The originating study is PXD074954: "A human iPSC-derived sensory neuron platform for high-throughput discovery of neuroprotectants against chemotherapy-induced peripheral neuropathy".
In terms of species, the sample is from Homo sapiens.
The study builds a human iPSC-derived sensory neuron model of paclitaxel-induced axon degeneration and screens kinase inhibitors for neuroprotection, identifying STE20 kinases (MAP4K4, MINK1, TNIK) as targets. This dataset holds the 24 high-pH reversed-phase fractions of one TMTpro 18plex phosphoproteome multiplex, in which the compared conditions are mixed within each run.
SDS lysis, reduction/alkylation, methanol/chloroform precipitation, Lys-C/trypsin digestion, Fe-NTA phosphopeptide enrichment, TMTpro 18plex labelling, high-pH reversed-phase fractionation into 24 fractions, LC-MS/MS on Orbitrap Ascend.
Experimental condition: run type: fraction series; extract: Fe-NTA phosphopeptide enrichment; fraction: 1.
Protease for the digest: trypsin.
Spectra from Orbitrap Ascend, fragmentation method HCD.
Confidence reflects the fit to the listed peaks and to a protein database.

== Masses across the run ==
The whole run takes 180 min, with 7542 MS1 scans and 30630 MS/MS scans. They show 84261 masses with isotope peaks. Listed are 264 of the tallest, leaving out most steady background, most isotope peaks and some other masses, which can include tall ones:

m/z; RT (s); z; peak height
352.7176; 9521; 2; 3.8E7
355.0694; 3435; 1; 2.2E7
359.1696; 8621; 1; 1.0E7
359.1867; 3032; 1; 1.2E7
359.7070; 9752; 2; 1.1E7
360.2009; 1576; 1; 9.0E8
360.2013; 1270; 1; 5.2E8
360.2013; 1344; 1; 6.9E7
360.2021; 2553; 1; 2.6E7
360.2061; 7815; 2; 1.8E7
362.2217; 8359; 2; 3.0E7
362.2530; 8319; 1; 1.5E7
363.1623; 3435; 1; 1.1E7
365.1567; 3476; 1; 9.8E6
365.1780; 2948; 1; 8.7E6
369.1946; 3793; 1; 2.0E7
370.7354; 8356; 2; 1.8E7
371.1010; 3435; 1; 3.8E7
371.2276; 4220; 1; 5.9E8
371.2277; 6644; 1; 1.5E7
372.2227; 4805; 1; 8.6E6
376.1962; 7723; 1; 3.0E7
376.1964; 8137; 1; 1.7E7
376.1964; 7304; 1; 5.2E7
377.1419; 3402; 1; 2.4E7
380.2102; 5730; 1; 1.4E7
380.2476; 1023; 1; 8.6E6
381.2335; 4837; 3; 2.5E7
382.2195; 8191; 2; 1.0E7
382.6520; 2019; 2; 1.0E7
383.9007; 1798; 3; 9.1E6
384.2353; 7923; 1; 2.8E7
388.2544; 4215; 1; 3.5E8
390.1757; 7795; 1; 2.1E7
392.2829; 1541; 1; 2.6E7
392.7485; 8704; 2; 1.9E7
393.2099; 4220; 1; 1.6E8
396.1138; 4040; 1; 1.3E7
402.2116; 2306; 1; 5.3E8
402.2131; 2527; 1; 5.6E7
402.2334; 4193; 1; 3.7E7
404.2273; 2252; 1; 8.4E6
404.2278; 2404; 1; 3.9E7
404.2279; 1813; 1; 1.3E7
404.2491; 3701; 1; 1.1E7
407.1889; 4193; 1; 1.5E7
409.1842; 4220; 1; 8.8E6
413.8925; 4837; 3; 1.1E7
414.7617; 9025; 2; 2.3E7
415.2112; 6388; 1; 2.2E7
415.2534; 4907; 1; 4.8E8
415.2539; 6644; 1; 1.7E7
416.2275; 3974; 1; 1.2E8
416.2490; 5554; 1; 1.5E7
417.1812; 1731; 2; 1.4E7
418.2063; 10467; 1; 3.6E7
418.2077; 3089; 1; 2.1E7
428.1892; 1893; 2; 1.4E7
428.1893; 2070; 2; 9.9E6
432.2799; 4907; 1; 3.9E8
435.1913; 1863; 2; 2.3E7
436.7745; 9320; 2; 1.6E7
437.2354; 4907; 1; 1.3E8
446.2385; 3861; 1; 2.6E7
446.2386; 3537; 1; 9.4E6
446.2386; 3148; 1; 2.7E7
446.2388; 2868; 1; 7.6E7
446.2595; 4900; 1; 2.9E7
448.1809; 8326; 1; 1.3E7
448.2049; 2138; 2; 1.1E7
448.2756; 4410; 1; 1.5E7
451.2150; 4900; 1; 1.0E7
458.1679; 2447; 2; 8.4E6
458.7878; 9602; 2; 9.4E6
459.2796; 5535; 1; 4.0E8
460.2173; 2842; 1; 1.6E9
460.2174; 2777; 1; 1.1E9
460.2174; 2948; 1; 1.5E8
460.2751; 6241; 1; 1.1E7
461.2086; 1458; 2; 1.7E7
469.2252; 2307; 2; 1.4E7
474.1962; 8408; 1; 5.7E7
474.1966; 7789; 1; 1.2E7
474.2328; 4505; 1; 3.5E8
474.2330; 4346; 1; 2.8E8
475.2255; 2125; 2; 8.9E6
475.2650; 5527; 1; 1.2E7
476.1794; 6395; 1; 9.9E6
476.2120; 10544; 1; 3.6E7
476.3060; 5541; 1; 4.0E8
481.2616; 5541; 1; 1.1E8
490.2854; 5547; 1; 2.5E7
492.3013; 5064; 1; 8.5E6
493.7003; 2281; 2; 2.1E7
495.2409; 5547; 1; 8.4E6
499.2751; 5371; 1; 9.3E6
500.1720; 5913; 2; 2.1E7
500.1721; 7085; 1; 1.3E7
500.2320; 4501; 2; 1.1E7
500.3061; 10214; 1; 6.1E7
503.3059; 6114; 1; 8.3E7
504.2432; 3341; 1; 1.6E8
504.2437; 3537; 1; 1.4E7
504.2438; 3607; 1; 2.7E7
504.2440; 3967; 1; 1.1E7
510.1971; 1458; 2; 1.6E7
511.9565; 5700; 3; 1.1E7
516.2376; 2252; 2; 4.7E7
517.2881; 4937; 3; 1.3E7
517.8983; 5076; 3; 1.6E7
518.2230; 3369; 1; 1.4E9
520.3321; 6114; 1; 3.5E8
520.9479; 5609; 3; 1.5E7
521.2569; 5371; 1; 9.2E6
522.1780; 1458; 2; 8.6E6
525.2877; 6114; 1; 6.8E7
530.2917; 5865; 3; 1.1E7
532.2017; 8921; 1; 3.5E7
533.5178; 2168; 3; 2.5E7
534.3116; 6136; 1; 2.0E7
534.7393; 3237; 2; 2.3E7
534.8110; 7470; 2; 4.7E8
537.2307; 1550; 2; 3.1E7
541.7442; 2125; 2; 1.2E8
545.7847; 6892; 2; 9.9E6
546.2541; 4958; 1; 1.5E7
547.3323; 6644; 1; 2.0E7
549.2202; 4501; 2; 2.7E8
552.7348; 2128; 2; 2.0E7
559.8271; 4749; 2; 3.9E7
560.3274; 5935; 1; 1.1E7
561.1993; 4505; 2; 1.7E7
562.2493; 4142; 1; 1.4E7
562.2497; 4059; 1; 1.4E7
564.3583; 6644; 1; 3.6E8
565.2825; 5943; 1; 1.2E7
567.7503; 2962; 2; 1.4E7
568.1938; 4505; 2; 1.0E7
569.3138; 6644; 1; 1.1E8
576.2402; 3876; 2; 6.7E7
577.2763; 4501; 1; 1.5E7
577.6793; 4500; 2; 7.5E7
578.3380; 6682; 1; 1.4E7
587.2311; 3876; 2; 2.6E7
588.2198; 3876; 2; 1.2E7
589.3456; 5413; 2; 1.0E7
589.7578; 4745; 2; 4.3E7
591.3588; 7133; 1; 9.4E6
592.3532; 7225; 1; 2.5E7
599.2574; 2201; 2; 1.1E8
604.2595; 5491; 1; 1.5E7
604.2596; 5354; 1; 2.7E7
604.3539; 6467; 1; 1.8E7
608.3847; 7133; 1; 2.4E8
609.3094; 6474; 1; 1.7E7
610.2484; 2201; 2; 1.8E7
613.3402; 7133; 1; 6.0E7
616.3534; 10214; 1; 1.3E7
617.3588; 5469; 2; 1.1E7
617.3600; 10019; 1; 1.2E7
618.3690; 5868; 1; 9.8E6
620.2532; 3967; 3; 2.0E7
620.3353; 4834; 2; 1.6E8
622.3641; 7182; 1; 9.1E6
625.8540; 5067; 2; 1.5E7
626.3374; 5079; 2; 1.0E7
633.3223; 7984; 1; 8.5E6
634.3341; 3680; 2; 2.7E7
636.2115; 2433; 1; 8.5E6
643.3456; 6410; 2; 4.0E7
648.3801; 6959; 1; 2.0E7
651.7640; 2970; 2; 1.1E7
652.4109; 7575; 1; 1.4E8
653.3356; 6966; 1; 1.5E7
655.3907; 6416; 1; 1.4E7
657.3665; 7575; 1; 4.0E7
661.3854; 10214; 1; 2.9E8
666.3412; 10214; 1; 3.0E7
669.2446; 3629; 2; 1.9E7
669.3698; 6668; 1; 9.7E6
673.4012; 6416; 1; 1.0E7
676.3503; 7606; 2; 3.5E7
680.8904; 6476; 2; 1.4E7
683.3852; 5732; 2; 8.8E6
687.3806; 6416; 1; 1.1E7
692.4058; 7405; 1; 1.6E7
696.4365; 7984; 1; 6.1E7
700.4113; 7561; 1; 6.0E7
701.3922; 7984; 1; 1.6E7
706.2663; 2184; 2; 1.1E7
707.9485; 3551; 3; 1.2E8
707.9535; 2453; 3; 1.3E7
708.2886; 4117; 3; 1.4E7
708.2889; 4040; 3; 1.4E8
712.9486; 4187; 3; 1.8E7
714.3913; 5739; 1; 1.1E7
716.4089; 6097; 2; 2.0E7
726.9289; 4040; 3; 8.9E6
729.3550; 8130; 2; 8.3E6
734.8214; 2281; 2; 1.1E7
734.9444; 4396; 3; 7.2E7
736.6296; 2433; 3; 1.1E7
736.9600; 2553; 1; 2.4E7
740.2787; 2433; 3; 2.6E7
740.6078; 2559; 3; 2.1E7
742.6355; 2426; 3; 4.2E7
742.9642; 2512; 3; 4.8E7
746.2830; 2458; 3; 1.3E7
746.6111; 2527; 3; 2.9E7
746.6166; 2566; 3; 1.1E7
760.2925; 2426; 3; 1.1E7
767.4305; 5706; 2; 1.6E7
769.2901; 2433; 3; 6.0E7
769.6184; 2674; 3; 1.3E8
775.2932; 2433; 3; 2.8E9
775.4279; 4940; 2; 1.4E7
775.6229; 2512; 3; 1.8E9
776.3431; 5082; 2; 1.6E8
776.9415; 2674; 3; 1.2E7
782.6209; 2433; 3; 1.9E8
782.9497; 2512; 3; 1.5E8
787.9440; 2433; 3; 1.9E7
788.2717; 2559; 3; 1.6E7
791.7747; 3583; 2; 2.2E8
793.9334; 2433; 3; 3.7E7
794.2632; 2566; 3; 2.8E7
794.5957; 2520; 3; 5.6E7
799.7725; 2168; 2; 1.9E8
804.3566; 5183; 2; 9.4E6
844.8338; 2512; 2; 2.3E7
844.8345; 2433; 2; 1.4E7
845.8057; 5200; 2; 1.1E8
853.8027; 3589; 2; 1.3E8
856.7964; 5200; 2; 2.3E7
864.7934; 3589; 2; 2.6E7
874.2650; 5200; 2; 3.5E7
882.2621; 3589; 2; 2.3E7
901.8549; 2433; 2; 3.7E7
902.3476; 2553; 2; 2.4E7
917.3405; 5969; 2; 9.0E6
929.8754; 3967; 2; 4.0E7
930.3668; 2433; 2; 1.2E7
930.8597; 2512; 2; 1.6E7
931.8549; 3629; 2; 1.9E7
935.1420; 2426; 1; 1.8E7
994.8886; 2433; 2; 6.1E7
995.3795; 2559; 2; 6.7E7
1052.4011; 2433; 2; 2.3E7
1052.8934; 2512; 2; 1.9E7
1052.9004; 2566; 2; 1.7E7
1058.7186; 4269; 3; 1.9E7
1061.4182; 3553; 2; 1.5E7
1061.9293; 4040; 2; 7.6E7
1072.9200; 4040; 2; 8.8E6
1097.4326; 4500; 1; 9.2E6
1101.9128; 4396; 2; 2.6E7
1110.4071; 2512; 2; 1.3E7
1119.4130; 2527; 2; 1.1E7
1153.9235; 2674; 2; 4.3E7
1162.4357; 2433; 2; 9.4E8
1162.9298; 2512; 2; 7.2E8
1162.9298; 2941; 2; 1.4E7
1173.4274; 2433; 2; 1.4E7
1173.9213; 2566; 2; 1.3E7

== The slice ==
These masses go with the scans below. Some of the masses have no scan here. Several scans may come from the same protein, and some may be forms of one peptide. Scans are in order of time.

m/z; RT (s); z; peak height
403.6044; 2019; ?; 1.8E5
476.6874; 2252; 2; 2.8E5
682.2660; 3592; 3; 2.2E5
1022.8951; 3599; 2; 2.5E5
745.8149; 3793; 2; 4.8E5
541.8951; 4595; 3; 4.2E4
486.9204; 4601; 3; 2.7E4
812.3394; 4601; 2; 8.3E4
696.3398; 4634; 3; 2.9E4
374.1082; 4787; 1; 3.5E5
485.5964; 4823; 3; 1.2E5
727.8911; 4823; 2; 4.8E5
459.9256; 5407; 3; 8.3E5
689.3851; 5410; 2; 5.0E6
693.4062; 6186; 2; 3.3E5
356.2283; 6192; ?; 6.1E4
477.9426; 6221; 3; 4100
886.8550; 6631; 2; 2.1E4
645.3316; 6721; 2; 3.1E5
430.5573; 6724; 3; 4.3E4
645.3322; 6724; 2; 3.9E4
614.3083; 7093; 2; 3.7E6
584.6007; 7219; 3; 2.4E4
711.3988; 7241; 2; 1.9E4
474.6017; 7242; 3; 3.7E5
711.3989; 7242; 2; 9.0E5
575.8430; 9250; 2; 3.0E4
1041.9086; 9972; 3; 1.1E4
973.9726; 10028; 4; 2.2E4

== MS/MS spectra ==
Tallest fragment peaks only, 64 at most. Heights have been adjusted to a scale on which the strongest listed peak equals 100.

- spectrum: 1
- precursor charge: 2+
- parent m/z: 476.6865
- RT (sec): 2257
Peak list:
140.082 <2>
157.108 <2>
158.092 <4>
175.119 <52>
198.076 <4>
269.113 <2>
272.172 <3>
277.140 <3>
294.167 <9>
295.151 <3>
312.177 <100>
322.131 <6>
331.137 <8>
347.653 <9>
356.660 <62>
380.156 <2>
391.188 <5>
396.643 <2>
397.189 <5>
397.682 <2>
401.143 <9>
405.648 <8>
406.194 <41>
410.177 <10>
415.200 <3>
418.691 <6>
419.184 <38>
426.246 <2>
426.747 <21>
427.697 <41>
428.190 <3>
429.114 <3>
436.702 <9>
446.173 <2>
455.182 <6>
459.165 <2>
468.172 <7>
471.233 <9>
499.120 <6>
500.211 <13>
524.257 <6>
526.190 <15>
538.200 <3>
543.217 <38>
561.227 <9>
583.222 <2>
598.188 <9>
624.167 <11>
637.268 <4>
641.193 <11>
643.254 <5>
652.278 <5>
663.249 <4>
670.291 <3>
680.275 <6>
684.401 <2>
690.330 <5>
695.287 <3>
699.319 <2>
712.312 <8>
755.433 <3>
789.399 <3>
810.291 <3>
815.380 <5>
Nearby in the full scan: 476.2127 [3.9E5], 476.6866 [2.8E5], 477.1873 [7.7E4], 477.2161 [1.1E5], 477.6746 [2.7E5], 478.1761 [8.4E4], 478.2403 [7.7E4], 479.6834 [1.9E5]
Possible identities: no confident match

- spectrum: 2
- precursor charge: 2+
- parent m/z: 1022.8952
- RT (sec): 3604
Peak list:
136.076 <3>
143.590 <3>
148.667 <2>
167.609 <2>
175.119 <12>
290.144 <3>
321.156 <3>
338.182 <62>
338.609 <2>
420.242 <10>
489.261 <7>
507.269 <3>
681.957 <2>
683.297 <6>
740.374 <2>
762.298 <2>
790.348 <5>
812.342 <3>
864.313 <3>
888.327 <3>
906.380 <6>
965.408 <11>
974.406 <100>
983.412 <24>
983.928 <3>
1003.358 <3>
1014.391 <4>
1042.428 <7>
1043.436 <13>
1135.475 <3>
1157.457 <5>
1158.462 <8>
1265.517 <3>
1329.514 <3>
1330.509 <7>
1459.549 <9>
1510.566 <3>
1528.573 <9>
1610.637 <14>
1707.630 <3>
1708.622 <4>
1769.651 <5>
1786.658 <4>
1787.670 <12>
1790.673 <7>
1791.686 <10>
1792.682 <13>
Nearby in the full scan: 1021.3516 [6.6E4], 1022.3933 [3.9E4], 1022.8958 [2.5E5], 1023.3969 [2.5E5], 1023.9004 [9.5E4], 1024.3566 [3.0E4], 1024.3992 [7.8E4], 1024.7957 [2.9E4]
Possible identities:
- [TMTpro]-DS[Phospho]EGDDTEETEDYR (confident, 99%)
From: Bcl-2-associated transcription factor 1 (BCLAF1, Q9NYF8)
Assigned peaks: 175.119 = y1, 338.182 = y2, 683.297 = y5, 812.342 = y6, 1042.428 = y8, 1157.457 = y9, 1329.514 = y11, 420.242 = b1, 888.327 = b5, 1003.358 = b6, 321.156 = y2-NH3, 489.261 = b2-H3PO4, 790.348 = b5-H3PO4, 1135.475 = b8-H3PO4, 136.076 = imm(Y)

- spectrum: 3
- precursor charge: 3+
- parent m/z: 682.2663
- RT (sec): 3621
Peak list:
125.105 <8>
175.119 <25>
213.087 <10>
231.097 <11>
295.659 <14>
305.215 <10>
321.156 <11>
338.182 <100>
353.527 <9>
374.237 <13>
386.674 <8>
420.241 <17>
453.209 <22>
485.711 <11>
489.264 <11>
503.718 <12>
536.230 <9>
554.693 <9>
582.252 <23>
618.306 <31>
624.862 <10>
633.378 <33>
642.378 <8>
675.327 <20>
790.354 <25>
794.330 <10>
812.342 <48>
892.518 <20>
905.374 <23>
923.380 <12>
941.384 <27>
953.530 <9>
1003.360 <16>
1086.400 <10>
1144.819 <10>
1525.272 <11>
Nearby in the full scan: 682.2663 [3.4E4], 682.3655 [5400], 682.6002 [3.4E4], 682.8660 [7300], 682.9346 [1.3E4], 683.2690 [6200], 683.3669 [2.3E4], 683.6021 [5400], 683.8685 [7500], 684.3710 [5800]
Same neutral mass as scan 2, at another charge and at about the same time. Shared peaks include scan 2's b1, b6, y1, y2 and y6.
Possible identities:
- [TMTpro]-DS[Phospho]EGDDTEETEDYR (confident, 99%)
From: Bcl-2-associated transcription factor 1 (BCLAF1, Q9NYF8)
Assigned peaks: 175.119 = y1, 338.182 = y2, 453.209 = y3, 582.252 = y4, 812.342 = y6, 941.384 = y7, 420.241 = b1, 1003.360 = b6, 321.156 = y2-NH3, 794.330 = y6-H2O, 923.380 = y7-H2O, 489.264 = b2-H3PO4, 618.306 = b3-H3PO4, 675.327 = b4-H3PO4, 790.354 = b5-H3PO4, 905.374 = b6-H3PO4, 1086.400 = b7-H2O, 213.087 = internal-TE-H2O, 231.097 = internal-TE, 305.215 = cleaved tag

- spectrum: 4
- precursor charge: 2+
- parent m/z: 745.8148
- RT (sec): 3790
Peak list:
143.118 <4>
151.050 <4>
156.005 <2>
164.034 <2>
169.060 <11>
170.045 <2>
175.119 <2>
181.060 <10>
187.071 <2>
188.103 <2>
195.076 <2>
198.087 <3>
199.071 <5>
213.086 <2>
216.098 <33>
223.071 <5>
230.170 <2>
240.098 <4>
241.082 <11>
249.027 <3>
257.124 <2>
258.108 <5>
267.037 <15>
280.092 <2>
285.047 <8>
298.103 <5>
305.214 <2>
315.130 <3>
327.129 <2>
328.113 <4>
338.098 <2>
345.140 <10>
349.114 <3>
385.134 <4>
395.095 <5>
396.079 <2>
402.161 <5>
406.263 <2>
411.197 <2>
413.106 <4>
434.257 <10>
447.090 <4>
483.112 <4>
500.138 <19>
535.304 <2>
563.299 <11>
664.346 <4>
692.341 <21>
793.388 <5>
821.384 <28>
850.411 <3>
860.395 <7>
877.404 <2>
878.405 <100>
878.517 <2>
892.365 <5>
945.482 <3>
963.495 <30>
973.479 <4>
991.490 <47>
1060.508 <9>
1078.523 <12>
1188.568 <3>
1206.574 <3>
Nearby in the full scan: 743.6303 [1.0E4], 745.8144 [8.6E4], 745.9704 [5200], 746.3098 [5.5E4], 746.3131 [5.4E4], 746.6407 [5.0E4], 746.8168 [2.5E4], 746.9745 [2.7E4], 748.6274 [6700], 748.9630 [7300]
Possible identities: unknown

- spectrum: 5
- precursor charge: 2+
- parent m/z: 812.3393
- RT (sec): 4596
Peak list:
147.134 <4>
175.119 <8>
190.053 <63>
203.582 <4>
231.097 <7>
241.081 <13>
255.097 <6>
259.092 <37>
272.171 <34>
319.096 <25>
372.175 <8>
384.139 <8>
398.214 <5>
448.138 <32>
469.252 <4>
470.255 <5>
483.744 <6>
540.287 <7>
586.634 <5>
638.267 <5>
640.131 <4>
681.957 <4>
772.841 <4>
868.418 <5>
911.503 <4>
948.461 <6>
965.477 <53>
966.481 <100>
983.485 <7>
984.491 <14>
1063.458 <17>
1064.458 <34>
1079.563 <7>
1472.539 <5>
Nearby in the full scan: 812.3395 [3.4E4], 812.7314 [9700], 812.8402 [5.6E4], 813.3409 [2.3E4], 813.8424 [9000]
Possible identities:
- [Acetyl]-M[Oxidation]EEIPAQEAAGS[Phospho]PR (confident, 99%)
From: Zinc finger protein 655 (ZNF655, Q8N720)
Assigned peaks: 175.119 = y1, 272.171 = y2, 638.267 = y6, 1063.458 = y10, 190.053 = b1, 319.096 = b2, 448.138 = b3, 398.214 = y4-H3PO4, 469.252 = y5-H3PO4, 540.287 = y6-H3PO4, 868.418 = y9-H3PO4, 965.477 = y10-H3PO4, 255.097 = b2-CH4SO, 384.139 = b3-CH4SO, 231.097 = internal-EE-CO, 241.081 = internal-EE-H2O, 259.092 = internal-EE, 372.175 = internal-EEI

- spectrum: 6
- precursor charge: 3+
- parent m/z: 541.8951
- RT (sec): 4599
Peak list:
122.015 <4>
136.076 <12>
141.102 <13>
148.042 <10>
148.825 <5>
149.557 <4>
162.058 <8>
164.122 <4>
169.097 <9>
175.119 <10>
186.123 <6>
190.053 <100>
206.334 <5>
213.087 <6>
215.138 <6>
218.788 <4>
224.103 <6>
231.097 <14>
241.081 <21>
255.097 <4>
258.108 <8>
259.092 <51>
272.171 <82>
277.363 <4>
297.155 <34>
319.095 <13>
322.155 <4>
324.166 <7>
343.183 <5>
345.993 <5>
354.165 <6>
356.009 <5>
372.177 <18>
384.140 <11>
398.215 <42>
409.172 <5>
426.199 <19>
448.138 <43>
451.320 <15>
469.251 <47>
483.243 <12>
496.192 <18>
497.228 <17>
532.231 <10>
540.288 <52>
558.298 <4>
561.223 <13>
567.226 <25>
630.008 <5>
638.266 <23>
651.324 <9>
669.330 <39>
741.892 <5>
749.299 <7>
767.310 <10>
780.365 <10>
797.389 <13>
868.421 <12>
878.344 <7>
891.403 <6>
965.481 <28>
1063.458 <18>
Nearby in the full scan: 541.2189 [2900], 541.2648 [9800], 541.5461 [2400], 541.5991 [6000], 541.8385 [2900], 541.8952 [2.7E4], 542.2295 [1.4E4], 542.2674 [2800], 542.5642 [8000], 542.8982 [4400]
The same neutral mass as scan 5, at another charge and at about the same time. Shared peaks include that scan's b1, b2, b3, y1, y2, y6 and y10.
Possible identities:
- [Acetyl]-M[Oxidation]EEIPAQEAAGS[Phospho]PR (confident, 99%)
From: Zinc finger protein 655 (ZNF655, Q8N720)
Assigned peaks: 175.119 = y1, 272.171 = y2, 496.192 = y4, 567.226 = y5, 638.266 = y6, 767.310 = y7, 1063.458 = y10, 532.231 = y10^2, 190.053 = b1, 319.095 = b2, 448.138 = b3, 561.223 = b4, 398.215 = y4-H3PO4, 469.251 = y5-H3PO4, 540.288 = y6-H3PO4, 669.330 = y7-H3PO4, 749.299 = y7-H2O, 797.389 = y8-H3PO4, 878.344 = y8-NH3, 868.421 = y9-H3PO4, 965.481 = y10-H3PO4, 483.243 = y10-H3PO4^2, 255.097 = b2-CH4SO, 384.140 = b3-CH4SO, 497.228 = b4-CH4SO, 162.058 = a1, 141.102 = internal-PA-CO, 169.097 = internal-PA, 231.097 = internal-EE-CO, 241.081 = internal-EE-H2O, 258.108 = internal-QE, 259.092 = internal-EE, 297.155 = internal-PAQ, 354.165 = internal-EEI-H2O, 372.177 = internal-EEI, 426.199 = internal-PAQE

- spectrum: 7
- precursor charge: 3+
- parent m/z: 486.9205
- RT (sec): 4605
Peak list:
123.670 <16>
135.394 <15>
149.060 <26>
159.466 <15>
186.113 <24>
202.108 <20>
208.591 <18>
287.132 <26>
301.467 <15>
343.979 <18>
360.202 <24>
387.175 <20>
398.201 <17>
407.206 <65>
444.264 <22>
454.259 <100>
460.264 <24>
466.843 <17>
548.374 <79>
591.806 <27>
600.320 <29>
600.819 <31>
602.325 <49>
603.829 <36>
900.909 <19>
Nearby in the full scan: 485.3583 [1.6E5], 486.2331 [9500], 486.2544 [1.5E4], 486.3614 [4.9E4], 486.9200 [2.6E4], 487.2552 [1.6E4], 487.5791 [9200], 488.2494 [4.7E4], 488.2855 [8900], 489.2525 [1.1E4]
Possible identities: no peptide assigned

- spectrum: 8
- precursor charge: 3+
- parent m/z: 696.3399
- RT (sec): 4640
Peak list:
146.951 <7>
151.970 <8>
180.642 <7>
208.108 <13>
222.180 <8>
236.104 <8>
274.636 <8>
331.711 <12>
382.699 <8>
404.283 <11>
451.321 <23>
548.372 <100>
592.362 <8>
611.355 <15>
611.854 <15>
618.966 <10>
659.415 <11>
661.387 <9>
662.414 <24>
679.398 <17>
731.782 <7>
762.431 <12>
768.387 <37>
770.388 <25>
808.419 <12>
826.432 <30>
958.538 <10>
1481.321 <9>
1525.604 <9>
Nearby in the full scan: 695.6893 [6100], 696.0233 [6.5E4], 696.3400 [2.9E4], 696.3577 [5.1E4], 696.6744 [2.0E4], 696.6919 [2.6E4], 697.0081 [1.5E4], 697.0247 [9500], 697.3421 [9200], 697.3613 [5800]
Possible identities:
- [TMTpro]-VTSSM[Oxidation]SS[Phospho]PSM[Oxidation]QPK[TMTpro] (likely, 80%)
- [TMTpro]-VTSSM[Oxidation]SSPS[Phospho]M[Oxidation]QPK[TMTpro] (unlikely, 10%)
- [TMTpro]-VTSSM[Oxidation]S[Phospho]SPSM[Oxidation]QPK[TMTpro] (unlikely, 5%)
Same sequence; the site is what is uncertain.
From: Liprin-alpha-1 (PPFIA1, Q13136)
Assigned peaks (best match): 451.321 = y1, 548.372 = y2, 404.283 = b1, 592.362 = b3, 679.398 = b4, 826.432 = b5, 661.387 = b4-H2O, 762.431 = b5-CH4SO, 808.419 = b5-H2O

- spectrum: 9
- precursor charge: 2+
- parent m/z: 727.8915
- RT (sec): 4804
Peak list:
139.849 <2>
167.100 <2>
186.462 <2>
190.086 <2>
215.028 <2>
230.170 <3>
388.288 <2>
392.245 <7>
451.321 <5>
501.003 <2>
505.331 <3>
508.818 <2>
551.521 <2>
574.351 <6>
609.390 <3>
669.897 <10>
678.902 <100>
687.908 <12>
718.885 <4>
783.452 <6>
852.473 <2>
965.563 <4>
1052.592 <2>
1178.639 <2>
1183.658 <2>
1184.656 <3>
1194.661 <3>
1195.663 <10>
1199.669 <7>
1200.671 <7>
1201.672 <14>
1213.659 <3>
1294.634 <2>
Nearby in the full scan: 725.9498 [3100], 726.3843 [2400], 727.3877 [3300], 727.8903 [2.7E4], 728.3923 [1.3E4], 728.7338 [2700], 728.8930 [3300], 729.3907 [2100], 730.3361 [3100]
Possible identities:
- [TMTpro]-SLS[Phospho]SSGTK[TMTpro] (confident, 98%)
From: Eukaryotic translation initiation factor 2-alpha kinase 3 (EIF2AK3, Q9NZJ5)
Assigned peaks: 451.321 = y1, 609.390 = y3, 783.452 = y5, 392.245 = b1, 505.331 = b2, 852.473 = y6-H3PO4, 965.563 = y7-H3PO4, 574.351 = b3-H3PO4, 678.902 = parent-H3PO4^2, 718.885 = parent-H2O^2

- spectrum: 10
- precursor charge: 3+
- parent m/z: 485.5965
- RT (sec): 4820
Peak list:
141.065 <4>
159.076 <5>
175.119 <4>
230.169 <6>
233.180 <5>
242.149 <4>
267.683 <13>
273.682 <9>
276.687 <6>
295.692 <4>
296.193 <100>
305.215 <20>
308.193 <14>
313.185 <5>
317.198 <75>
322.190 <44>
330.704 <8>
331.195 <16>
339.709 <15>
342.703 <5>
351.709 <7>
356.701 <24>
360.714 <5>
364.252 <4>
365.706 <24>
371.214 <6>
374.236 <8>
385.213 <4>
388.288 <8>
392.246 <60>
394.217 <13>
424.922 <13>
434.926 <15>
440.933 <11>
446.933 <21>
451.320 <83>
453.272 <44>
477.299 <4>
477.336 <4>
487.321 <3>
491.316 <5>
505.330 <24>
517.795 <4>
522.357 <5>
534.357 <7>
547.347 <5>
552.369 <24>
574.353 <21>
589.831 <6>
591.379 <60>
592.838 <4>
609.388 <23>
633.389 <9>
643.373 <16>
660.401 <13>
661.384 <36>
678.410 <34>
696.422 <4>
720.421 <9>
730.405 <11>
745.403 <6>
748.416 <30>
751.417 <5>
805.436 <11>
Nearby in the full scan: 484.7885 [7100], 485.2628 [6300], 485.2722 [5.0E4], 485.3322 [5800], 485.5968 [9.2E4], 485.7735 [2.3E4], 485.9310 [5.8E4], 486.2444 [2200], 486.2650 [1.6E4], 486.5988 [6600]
The same neutral mass as scan 9, in a different charge state and at about the same time. Recurring here: that scan's b1, b2, y1 and y3.
Possible identities:
- [TMTpro]-SLS[Phospho]SSGTK[TMTpro] (likely, 80%)
- [TMTpro]-SLSS[Phospho]SGTK[TMTpro] (unlikely, 15%)
Same sequence; the site is what is uncertain.
From: Eukaryotic translation initiation factor 2-alpha kinase 3 (EIF2AK3, Q9NZJ5)
Assigned peaks (best match): 451.320 = y1, 552.369 = y2, 276.687 = y2^2, 609.388 = y3, 696.422 = y4, 392.246 = b1, 505.330 = b2, 534.357 = y2-H2O, 267.683 = y2-H2O^2, 591.379 = y3-H2O, 296.193 = y3-H2O^2, 678.410 = y4-H2O, 339.709 = y4-H2O^2, 487.321 = b2-H2O, 574.353 = b3-H3PO4, 661.384 = b4-H3PO4, 748.416 = b5-H3PO4, 805.436 = b6-H3PO4, 364.252 = a1, 477.336 = a2, 141.065 = internal-GT-H2O, 159.076 = internal-GT, 305.215 = cleaved tag

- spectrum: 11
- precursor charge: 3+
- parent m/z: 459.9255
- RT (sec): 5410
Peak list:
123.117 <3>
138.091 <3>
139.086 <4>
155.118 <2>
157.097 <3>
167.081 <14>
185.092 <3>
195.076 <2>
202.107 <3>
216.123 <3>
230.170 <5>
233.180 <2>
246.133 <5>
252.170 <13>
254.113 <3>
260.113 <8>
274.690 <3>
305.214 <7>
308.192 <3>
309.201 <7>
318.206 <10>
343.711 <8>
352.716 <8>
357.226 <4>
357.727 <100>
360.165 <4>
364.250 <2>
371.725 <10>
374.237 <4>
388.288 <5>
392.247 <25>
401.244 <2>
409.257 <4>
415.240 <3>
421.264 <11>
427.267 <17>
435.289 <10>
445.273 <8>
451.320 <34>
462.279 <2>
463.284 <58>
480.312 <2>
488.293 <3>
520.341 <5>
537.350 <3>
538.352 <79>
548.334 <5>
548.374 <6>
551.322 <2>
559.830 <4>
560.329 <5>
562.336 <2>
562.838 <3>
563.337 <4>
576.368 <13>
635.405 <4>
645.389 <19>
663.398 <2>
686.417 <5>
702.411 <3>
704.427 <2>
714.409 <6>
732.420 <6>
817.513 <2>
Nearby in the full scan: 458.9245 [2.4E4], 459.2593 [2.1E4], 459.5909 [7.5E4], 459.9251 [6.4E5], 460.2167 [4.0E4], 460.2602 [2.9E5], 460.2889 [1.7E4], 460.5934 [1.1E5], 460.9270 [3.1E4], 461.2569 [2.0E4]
Possible identities:
- [TMTpro]-SALS[Phospho]PSK[TMTpro] (confident, 99%)
From: E3 SUMO-protein ligase RanBP2 (RANBP2, P49792) (or a close relative)
Assigned peaks: 451.320 = y1, 538.352 = y2, 635.405 = y3, 318.206 = y3^2, 392.247 = b1, 463.284 = b2, 576.368 = b3, 520.341 = y2-H2O, 309.201 = y3-H2O^2, 704.427 = y4-H3PO4, 352.716 = y4-H3PO4^2, 817.513 = y5-H3PO4, 409.257 = y5-H3PO4^2, 445.273 = b2-H2O, 645.389 = b4-H3PO4, 364.250 = a1, 435.289 = a2, 548.374 = a3, 427.267 = parent-H3PO4^3, 157.097 = internal-PS-CO, 167.081 = internal-PS-H2O, 185.092 = internal-PS, 305.214 = cleaved tag

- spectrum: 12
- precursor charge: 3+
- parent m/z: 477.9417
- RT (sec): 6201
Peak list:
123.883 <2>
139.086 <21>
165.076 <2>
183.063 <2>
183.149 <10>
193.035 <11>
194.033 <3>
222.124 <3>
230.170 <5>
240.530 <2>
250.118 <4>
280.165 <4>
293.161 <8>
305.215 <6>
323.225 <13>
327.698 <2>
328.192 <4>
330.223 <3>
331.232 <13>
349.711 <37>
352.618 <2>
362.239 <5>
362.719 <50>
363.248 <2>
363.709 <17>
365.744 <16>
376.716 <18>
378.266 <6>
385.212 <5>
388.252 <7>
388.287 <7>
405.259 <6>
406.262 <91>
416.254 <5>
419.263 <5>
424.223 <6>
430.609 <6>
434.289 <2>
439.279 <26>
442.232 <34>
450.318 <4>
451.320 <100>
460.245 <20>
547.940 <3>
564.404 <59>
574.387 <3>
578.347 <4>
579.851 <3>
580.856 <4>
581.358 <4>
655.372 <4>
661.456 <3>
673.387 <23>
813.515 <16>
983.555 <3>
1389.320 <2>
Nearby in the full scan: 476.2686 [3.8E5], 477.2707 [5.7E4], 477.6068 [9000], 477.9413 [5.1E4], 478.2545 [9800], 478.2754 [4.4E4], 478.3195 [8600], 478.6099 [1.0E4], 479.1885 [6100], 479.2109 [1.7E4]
Possible identities:
- [TMTpro]-TPTS[Phospho]PLK[TMTpro] (probable, 85%)
From: Protein phosphatase 1 regulatory subunit 12A (PPP1R12A, O14974) (or a close relative)
Assigned peaks: 451.320 = y1, 564.404 = y2, 661.456 = y3, 331.232 = y3^2, 406.262 = b1, 434.289 = y1-NH3, 365.744 = y4-H3PO4^2, 673.387 = b4-H3PO4, 378.266 = a1, 305.215 = cleaved tag

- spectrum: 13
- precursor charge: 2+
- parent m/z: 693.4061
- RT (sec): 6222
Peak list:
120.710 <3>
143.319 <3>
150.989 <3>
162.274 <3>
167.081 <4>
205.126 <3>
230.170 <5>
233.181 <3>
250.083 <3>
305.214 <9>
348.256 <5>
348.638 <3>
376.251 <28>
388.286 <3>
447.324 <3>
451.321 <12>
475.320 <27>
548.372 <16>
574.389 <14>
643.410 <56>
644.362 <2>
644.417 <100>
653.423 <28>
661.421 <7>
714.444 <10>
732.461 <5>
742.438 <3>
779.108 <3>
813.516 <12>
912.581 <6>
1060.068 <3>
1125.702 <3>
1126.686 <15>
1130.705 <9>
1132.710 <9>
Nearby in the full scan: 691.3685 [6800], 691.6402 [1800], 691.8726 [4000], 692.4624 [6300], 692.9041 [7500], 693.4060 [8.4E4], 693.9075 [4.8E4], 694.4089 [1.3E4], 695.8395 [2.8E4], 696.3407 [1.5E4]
Possible identities:
- [TMTpro]-AVVS[Phospho]PPK[TMTpro] (probable, 90%)
From: E3 SUMO-protein ligase RanBP2 (RANBP2, P49792) (or a close relative)
Assigned peaks: 451.321 = y1, 548.372 = y2, 376.251 = b1, 475.320 = b2, 574.389 = b3, 714.444 = y4-H3PO4, 813.516 = y5-H3PO4, 912.581 = y6-H3PO4, 643.410 = b4-H3PO4, 348.256 = a1, 447.324 = a2, 644.417 = parent-H3PO4^2, 305.214 = cleaved tag

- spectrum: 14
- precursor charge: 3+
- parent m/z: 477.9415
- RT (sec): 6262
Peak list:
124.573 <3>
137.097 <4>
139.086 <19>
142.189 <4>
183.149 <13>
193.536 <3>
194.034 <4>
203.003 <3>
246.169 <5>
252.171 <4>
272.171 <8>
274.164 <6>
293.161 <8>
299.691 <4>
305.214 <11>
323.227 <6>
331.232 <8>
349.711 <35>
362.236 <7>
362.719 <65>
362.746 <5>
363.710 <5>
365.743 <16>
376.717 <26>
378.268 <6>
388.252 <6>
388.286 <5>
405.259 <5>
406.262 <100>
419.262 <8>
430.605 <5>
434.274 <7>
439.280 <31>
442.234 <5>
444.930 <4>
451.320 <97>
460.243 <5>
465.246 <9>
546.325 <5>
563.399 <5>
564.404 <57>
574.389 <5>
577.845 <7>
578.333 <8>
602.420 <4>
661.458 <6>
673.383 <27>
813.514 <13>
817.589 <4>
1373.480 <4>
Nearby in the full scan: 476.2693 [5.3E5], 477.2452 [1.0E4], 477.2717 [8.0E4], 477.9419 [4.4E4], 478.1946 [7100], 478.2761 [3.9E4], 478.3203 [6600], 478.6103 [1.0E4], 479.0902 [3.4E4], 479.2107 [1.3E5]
The same precursor as scan 12. The peaks in common include scan 12's b1, y1, y2, y3 and y3^2.
Possible identities:
- [TMTpro]-TPTS[Phospho]PLK[TMTpro] (probable, 90%)
From: Protein phosphatase 1 regulatory subunit 12A (PPP1R12A, O14974) (or a close relative)
Assigned peaks: 451.320 = y1, 564.404 = y2, 661.458 = y3, 331.232 = y3^2, 406.262 = b1, 365.743 = y4-H3PO4^2, 673.383 = b4-H3PO4, 378.268 = a1, 305.214 = cleaved tag

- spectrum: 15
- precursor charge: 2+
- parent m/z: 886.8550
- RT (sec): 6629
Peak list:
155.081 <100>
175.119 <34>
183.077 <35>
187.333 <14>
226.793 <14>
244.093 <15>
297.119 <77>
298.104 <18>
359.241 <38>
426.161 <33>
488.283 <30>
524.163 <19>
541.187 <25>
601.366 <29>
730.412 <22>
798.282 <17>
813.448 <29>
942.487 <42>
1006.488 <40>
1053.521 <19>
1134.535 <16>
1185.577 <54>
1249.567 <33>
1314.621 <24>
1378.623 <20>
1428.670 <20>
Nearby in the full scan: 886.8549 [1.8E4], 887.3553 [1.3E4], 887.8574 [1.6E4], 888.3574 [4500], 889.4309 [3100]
Possible identities:
- [Acetyl]-S[Phospho]ANEDQEM[Oxidation]ELEALR (confident, 99%)
From: RWD domain-containing protein 4 (RWDD4, Q6NW29)
Assigned peaks: 175.119 = y1, 359.241 = y3, 488.283 = y4, 601.366 = y5, 730.412 = y6, 1006.488 = y8, 1134.535 = y9, 1249.567 = y10, 1378.623 = y11, 813.448 = y7-CH4SO, 942.487 = y8-CH4SO, 1185.577 = y10-CH4SO, 1314.621 = y11-CH4SO, 183.077 = b2-H3PO4, 297.119 = b3-H3PO4, 426.161 = b4-H3PO4, 541.187 = b5-H3PO4, 798.282 = b7-H3PO4, 244.093 = internal-NE

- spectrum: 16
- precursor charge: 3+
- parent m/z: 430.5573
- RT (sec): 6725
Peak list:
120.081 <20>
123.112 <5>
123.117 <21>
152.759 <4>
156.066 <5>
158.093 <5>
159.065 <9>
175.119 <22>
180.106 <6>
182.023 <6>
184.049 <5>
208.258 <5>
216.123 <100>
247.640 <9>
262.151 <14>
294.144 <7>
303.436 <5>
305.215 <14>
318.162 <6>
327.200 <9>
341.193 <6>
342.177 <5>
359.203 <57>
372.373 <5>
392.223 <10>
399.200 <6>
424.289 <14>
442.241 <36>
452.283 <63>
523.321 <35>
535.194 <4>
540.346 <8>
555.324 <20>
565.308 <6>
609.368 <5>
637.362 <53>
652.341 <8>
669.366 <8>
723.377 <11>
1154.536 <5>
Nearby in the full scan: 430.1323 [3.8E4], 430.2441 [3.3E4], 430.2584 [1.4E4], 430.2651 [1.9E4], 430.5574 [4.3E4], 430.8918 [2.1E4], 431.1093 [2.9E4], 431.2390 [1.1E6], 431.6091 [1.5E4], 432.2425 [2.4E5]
Possible identities:
- [TMTpro]-FANLT[Phospho]PSR (confident, 99%)
From: Protein transport protein Sec16A (SEC16A, O15027)
Assigned peaks: 175.119 = y1, 262.151 = y2, 359.203 = y3, 180.106 = y3^2, 452.283 = b1, 523.321 = b2, 637.362 = b3, 158.093 = y1-NH3, 341.193 = y3-H2O, 342.177 = y3-NH3, 442.241 = y4-H3PO4, 555.324 = y5-H3PO4, 669.366 = y6-H3PO4, 424.289 = a1, 609.368 = a3, 120.081 = imm(F), 305.215 = cleaved tag

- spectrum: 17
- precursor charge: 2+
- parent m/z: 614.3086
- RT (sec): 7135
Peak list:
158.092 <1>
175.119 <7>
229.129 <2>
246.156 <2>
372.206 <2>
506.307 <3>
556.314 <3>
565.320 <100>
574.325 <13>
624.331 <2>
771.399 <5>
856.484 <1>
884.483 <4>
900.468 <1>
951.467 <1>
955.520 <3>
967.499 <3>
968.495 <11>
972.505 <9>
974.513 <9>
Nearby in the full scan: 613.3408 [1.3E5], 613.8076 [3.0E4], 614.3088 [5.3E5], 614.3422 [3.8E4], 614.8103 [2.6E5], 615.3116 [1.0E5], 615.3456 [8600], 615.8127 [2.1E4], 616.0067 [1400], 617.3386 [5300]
Possible identities:
- [TMTpro]-S[Phospho]YSFIAR (possible, 60%)
- [TMTpro]-SYS[Phospho]FIAR (unlikely, 35%)
Same sequence; the site is what is uncertain.
From: Calcium homeostasis endoplasmic reticulum protein (CHERP, Q8IWX8)
Assigned peaks (best match): 175.119 = y1, 246.156 = y2, 506.307 = y4, 158.092 = y1-NH3, 229.129 = y2-NH3, 624.331 = b3-H3PO4, 771.399 = b4-H3PO4, 884.483 = b5-H3PO4, 955.520 = b6-H3PO4, 565.320 = parent-H3PO4^2

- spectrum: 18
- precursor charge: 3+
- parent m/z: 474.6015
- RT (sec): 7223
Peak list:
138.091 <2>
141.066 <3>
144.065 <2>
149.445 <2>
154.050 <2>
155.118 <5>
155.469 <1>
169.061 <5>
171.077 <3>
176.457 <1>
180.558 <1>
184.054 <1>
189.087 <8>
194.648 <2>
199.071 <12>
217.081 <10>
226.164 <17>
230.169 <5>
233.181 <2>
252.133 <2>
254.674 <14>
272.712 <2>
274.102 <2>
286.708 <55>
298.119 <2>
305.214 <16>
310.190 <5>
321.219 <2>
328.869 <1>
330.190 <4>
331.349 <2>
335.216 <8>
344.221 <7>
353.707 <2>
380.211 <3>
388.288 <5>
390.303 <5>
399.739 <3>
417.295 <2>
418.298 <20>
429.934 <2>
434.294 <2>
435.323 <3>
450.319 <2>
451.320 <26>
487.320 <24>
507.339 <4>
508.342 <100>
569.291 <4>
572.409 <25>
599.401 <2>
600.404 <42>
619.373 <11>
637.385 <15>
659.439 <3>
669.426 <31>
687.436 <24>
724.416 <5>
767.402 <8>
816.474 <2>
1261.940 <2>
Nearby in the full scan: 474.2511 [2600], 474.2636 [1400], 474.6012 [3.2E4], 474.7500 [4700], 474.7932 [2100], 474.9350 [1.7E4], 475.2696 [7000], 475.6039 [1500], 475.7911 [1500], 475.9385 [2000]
Possible identities:
- [TMTpro]-LS[Phospho]LSEGK[TMTpro] (confident, 99%)
From: Cytokine-like nuclear factor N-PAC (GLYR1, Q49A26)
Assigned peaks: 451.320 = y1, 226.164 = y1^2, 508.342 = y2, 254.674 = y2^2, 637.385 = y3, 724.416 = y4, 418.298 = b1, 434.294 = y1-NH3, 619.373 = y3-H2O, 310.190 = y3-H2O^2, 353.707 = y4-H2O^2, 487.320 = b2-H3PO4, 600.404 = b3-H3PO4, 687.436 = b4-H3PO4, 767.402 = b4-H2O, 816.474 = b5-H3PO4, 390.303 = a1, 189.087 = internal-SE-CO, 199.071 = internal-SE-H2O, 217.081 = internal-SE, 274.102 = internal-SEG, 305.214 = cleaved tag

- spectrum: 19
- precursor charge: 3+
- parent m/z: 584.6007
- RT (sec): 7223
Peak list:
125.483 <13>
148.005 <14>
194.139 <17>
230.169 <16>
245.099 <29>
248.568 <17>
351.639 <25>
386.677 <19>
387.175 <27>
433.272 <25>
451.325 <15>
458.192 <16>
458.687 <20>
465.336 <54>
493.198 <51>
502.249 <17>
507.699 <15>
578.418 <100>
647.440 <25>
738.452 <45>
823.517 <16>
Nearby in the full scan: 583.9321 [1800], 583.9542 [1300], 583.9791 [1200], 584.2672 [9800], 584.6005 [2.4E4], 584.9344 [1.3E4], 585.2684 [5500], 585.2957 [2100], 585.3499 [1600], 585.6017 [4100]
Possible identities: unassigned

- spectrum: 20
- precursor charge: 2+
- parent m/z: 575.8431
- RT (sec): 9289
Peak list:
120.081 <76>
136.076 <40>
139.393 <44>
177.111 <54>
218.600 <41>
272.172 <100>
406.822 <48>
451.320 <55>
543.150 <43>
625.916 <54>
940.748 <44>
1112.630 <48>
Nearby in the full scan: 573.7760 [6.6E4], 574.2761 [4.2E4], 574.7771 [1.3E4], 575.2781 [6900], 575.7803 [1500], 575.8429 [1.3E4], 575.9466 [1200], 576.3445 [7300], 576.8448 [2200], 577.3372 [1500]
Possible identities: no peptide assigned

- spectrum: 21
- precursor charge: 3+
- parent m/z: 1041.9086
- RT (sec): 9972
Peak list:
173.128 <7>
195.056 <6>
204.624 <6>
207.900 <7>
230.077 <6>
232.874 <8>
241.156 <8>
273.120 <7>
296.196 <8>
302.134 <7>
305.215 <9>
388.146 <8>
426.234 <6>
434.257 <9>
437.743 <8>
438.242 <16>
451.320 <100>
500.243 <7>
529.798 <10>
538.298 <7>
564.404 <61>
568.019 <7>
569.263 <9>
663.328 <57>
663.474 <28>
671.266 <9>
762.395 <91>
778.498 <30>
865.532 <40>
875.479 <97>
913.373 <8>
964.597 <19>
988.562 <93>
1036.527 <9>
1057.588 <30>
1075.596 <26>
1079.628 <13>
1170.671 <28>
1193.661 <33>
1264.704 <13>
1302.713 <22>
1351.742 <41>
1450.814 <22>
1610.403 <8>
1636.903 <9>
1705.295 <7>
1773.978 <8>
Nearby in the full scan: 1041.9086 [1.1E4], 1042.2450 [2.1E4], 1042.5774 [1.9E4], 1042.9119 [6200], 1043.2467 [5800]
Possible identities:
- [TMTpro]-ENDVIISINGQSVVSANDVSDVIK[TMTpro] (confident, 99%)
From: Serine protease HTRA1 (HTRA1, Q92743)
Assigned peaks: 451.320 = y1, 564.404 = y2, 663.474 = y3, 778.498 = y4, 865.532 = y5, 964.597 = y6, 1079.628 = y7, 1193.661 = y8, 1264.704 = y9, 1351.742 = y10, 1450.814 = y11, 1636.903 = y13, 434.257 = b1, 663.328 = b3, 762.395 = b4, 875.479 = b5, 988.562 = b6, 1075.596 = b7, 1302.713 = b9, 1057.588 = b7-H2O, 1170.671 = b8-H2O, 230.077 = internal-ND, 273.120 = internal-GQS, 302.134 = internal-DVS, 388.146 = internal-SAND, 305.215 = cleaved tag

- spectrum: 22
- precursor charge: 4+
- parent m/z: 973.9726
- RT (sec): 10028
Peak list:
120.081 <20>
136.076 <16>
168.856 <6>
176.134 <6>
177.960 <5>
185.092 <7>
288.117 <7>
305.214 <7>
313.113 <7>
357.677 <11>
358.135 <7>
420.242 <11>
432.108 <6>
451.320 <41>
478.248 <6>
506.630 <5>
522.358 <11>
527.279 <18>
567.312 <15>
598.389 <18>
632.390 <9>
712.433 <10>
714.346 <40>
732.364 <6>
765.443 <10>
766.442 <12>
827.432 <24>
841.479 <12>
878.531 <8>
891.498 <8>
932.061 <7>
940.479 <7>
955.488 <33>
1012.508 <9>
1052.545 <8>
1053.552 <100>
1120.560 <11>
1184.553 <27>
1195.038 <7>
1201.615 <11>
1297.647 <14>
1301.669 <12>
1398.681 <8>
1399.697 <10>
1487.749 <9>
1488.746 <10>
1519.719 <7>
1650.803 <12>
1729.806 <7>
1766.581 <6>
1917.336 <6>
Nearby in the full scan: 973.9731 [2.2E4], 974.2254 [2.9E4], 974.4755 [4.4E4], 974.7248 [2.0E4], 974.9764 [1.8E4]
Possible identities:
- [TMTpro]-DFM[Oxidation]IQGGDITTGDGTGGVSIYGETFPDENFK[TMTpro] (confident, 99%)
From: Peptidyl-prolyl cis-trans isomerase C (PPIC, P45877)
Assigned peaks: 451.320 = y1, 598.389 = y2, 712.433 = y3, 841.479 = y4, 1053.552 = y6, 527.279 = y6^2, 1301.669 = y8, 1487.749 = y10, 1650.803 = y11, 420.242 = b1, 567.312 = b2, 714.346 = b3, 827.432 = b4, 955.488 = b5, 1012.508 = b6, 1184.553 = b8, 1297.647 = b9, 1398.681 = b10, 1120.560 = b8-CH4SO, 288.117 = internal-GET, 358.135 = internal-QGGD, 120.081 = imm(F), 136.076 = imm(Y), 305.214 = cleaved tag, 1488.746 = y10 M+1

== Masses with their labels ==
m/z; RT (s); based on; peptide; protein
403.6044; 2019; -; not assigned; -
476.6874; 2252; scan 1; not assigned; -
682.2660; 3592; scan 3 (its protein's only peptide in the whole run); [TMTpro]-DS[Phospho]EGDDTEETEDYR; BCLAF1 (rests on one peptide)
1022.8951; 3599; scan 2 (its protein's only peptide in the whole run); [TMTpro]-DS[Phospho]EGDDTEETEDYR; BCLAF1 (rests on one peptide)
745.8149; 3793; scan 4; not assigned; -
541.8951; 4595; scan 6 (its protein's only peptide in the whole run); [Acetyl]-M[Oxidation]EEIPAQEAAGS[Phospho]PR; ZNF655 (rests on one peptide)
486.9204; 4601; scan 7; not assigned; -
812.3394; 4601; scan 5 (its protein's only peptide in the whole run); [Acetyl]-M[Oxidation]EEIPAQEAAGS[Phospho]PR; ZNF655 (rests on one peptide)
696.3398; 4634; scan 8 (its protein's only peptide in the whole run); [TMTpro]-VTSSM[Oxidation]SS[Phospho]PSM[Oxidation]QPK[TMTpro] (site uncertain); PPFIA1 (rests on one peptide)
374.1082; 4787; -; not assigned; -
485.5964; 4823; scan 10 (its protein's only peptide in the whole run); [TMTpro]-SLS[Phospho]SSGTK[TMTpro] (site uncertain); EIF2AK3 (rests on one peptide)
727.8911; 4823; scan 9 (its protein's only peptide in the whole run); [TMTpro]-SLS[Phospho]SSGTK[TMTpro]; EIF2AK3 (rests on one peptide)
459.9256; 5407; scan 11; [TMTpro]-SALS[Phospho]PSK[TMTpro]; RANBP2 (or a close relative)
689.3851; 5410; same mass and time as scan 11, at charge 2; [TMTpro]-SALS[Phospho]PSK[TMTpro]; RANBP2 (or a close relative)
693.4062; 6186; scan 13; [TMTpro]-AVVS[Phospho]PPK[TMTpro]; RANBP2 (or a close relative)
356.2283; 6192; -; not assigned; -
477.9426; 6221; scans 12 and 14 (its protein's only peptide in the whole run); [TMTpro]-TPTS[Phospho]PLK[TMTpro]; PPP1R12A (or a close relative) (rests on one peptide)
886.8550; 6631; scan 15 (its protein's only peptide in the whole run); [Acetyl]-S[Phospho]ANEDQEM[Oxidation]ELEALR; RWDD4 (rests on one peptide)
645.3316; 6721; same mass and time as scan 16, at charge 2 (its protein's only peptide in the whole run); [TMTpro]-FANLT[Phospho]PSR; SEC16A (rests on one peptide)
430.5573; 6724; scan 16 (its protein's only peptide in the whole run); [TMTpro]-FANLT[Phospho]PSR; SEC16A (rests on one peptide)
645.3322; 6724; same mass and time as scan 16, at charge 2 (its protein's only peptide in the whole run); [TMTpro]-FANLT[Phospho]PSR; SEC16A (rests on one peptide)
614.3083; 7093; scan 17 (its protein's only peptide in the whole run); [TMTpro]-S[Phospho]YSFIAR (site uncertain); CHERP (rests on one peptide)
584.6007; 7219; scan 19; not assigned; -
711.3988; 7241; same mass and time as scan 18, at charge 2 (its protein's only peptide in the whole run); [TMTpro]-LS[Phospho]LSEGK[TMTpro]; GLYR1 (rests on one peptide)
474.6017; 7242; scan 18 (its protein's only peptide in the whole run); [TMTpro]-LS[Phospho]LSEGK[TMTpro]; GLYR1 (rests on one peptide)
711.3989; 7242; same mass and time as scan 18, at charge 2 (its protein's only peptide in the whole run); [TMTpro]-LS[Phospho]LSEGK[TMTpro]; GLYR1 (rests on one peptide)
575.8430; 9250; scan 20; not assigned; -
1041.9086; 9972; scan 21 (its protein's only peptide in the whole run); [TMTpro]-ENDVIISINGQSVVSANDVSDVIK[TMTpro]; HTRA1 (rests on one peptide)
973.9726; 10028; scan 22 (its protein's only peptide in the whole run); [TMTpro]-DFM[Oxidation]IQGGDITTGDGTGGVSIYGETFPDENFK[TMTpro]; PPIC (rests on one peptide)

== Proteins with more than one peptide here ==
- Scans 11 and 13: 2 peptides of E3 SUMO-protein ligase RanBP2 (RANBP2, P49792). These scans cover residues 2273-2279 and 2507-2513 of its 3224 residues. Each could also come from a close relative.